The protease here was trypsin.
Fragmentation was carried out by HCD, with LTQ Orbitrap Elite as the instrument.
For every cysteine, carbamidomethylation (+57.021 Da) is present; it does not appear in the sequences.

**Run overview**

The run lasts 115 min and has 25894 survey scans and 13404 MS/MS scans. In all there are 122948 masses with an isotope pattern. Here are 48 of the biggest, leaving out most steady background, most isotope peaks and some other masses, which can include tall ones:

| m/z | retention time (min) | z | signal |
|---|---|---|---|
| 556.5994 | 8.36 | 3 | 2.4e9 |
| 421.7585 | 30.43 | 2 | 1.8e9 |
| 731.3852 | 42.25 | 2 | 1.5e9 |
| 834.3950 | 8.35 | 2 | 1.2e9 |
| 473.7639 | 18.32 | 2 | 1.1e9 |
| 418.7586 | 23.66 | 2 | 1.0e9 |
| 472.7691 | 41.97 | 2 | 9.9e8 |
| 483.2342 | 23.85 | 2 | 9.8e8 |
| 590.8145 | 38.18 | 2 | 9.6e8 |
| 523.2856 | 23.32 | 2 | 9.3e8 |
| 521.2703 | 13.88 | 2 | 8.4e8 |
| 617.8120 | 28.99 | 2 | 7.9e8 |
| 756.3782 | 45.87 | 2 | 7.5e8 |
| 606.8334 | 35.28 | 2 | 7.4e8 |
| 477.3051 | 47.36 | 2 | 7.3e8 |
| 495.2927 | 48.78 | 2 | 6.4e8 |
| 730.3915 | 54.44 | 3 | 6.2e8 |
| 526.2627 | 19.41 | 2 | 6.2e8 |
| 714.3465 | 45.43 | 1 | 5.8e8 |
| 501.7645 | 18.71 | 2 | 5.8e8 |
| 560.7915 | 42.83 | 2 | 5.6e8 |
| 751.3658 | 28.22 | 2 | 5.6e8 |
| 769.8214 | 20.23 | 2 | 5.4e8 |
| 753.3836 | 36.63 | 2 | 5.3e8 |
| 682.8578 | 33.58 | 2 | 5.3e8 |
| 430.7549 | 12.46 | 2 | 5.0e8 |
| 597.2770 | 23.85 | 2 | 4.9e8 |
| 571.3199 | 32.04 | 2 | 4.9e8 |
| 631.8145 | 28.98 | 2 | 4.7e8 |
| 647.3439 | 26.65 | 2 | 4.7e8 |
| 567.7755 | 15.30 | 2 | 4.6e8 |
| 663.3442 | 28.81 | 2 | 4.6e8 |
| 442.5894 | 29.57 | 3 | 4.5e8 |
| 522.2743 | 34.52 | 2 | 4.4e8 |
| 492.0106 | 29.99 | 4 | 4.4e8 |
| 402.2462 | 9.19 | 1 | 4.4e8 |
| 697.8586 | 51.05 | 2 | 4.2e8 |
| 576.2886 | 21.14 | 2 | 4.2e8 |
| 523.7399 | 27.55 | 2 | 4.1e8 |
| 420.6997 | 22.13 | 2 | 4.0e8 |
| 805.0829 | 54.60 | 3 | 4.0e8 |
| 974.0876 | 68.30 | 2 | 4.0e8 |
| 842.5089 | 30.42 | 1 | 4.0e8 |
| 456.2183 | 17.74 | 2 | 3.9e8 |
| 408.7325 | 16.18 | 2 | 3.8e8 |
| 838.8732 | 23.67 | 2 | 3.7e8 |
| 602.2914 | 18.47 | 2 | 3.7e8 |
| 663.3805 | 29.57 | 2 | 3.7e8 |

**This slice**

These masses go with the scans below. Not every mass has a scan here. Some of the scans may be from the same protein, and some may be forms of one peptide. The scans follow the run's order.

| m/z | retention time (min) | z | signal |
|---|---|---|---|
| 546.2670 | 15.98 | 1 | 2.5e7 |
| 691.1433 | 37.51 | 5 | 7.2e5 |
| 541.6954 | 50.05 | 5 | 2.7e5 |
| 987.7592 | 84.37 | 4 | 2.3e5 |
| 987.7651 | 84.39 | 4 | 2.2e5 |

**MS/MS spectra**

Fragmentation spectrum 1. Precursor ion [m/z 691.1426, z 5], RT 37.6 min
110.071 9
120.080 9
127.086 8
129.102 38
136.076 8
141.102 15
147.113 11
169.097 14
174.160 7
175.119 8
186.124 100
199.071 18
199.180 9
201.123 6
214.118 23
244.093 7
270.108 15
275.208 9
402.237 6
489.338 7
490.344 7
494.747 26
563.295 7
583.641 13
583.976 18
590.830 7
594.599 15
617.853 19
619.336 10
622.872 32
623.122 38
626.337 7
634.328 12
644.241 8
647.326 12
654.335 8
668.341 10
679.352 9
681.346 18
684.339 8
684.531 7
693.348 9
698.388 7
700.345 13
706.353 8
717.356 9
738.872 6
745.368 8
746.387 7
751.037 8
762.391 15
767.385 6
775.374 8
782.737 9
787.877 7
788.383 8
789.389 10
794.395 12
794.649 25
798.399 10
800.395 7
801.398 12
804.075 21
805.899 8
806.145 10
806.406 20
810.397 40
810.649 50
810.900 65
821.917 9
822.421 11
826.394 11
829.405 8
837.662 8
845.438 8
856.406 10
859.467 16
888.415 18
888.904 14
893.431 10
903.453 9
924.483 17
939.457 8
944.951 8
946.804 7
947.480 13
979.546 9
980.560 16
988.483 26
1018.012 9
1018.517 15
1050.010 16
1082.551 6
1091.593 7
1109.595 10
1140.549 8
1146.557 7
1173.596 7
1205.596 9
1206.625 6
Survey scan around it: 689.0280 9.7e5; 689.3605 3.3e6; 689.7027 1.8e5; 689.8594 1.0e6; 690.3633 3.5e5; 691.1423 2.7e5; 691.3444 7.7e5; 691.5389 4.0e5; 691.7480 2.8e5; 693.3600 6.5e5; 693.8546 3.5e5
Rank 1: NVGDDLNEGKPTLPLLHAM(ox)HHGTPEQAQM(ox)IR (0.90)
Ions assigned: a2 at 186.124, y8^2+ at 494.747, y8 at 988.483, b2 at 214.118, y21^3+ at 804.075, y15^2+ at 888.415, y8-CH4SO at 924.483, y18^2+ at 1050.010, y6 at 762.391, y18-CH4SO^2+ iso1 at 1018.517, y18^3+ at 700.345, y5 at 634.328, y15-CH4SO^2+ at 856.406, y18-CH4SO^2+ at 1018.012, b14-NH3^2+ at 717.356, y21^2+ at 1205.596, imm. H at 110.071, y6-NH3 at 745.368, y1 at 175.119, b22^3+ at 788.383, y16^2+ at 944.951, y6-CH4SO at 698.388, y10 at 1146.557, y25^3+ at 946.804, y4 at 563.295, y10-CH4SO at 1082.551

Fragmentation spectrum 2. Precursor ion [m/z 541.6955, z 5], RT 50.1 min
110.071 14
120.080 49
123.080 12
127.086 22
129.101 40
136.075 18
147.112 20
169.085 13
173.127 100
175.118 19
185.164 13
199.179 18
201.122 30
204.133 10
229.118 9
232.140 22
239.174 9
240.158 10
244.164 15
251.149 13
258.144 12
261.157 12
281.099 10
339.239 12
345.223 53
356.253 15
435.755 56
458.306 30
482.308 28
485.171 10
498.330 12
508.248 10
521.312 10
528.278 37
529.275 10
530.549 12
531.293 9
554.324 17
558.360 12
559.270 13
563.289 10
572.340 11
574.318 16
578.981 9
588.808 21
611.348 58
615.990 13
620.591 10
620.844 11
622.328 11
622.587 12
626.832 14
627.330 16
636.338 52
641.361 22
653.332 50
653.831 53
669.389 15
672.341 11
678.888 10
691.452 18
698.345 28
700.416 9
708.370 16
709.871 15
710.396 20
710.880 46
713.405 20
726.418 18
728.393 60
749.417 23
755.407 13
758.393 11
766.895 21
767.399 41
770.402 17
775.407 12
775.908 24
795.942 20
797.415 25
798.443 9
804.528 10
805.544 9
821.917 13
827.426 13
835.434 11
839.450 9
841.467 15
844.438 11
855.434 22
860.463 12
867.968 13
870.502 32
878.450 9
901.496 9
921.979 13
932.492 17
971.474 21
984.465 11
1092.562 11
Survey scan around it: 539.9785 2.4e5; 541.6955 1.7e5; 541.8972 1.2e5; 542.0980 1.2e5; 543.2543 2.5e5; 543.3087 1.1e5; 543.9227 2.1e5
Rank 1: SLLREEIEGSGILSKDDIIDVM(ox)KK (0.99)
Ions assigned: a2 at 173.127, b6 at 728.393, y5 at 636.338, y12^2+ at 710.880, y1-H2O at 129.101, int(LREE) at 528.278, b2 at 201.122, y6 at 749.417, y1 at 147.112, y14^2+ at 795.942, b6-H2O at 710.396, y17^2+ at 932.492, b7 at 841.467, b17^2+ at 921.979, y16^2+ at 867.968, y4^2+ at 261.157, int(SGI) at 258.144, y9 at 1092.562, y22^3+ at 835.434, y5-CH4SO at 572.340, y12-CH4SO^2+ at 678.888, y4 at 521.312, y16^3+ at 578.981, b15-NH3^2+ at 798.443, y15^2+ at 839.450

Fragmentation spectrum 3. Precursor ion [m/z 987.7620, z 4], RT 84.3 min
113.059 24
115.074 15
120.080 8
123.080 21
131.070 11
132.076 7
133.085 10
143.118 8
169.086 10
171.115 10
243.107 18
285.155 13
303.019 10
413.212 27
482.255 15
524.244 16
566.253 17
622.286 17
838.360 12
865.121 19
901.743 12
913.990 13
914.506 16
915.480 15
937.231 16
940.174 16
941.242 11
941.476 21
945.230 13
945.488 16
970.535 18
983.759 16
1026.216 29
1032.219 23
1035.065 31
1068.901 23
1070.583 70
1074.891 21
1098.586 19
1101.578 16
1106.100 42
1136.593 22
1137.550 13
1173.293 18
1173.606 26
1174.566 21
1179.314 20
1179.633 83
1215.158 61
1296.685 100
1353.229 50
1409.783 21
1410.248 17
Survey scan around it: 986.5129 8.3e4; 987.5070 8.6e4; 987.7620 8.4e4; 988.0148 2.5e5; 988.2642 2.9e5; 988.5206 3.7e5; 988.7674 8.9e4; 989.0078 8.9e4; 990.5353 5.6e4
Rank 1: GINQQDAQQM(ox)IIYAFAAELTEALRDEGLKQQVLAR (0.90)
Ions assigned: y23^2+ at 1296.685, y21^2+ at 1179.633, y19^2+ at 1070.583, y22^2+ at 1215.158, y24^2+ at 1353.229, y20^2+ at 1106.100, y18^2+ at 1035.065, b4 at 413.212, y30^3+ at 1136.593, y25^2+ at 1409.783, int(NQ) at 243.107, y17^2+ at 970.535, b5-NH3 at 524.244, y25^3+ at 940.174, y33^4+ iso1 at 945.488, y16^2+ at 913.990, b3 at 285.155, y33^4+ at 945.230, b8-NH3 at 838.360, b2 at 171.115, a2 at 143.118, imm. F at 120.080

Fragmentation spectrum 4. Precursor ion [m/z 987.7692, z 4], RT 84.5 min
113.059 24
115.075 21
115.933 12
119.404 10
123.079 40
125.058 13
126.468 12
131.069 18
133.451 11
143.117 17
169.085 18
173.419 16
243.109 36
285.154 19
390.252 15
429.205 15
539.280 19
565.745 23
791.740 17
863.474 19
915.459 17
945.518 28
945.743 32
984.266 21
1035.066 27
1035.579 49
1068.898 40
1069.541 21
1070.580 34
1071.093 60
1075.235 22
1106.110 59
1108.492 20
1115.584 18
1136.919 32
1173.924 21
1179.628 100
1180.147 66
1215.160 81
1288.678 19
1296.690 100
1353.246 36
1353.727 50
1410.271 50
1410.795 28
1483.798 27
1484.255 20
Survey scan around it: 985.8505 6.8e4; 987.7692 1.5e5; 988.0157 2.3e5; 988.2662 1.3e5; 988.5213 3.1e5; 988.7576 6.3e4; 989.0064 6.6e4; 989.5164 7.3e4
The same precursor as scan 3 and at about the same time. Recurring here: scan 3's b3, y18^2+, y19^2+, y20^2+, y21^2+, y22^2+, y23^2+ and y24^2+.
Rank 1: GINQQDAQQM(ox)IIYAFAAELTEALRDEGLKQQVLAR (0.90)
Ions assigned: y21^2+ at 1179.628, y23^2+ at 1296.690, y22^2+ at 1215.160, y20^2+ at 1106.110, y24^2+ at 1353.246, y19^2+ at 1070.580, y18^2+ at 1035.066, b3 at 285.154, y15^2+ at 863.474, a2 at 143.117

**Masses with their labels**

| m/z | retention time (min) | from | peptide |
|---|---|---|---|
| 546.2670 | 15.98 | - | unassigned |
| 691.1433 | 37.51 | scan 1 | NVGDDLNEGKPTLPLLHAM(ox)HHGTPEQAQM(ox)IR |
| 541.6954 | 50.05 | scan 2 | SLLREEIEGSGILSKDDIIDVM(ox)KK |
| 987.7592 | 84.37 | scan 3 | GINQQDAQQM(ox)IIYAFAAELTEALRDEGLKQQVLAR |
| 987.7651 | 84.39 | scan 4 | GINQQDAQQM(ox)IIYAFAAELTEALRDEGLKQQVLAR |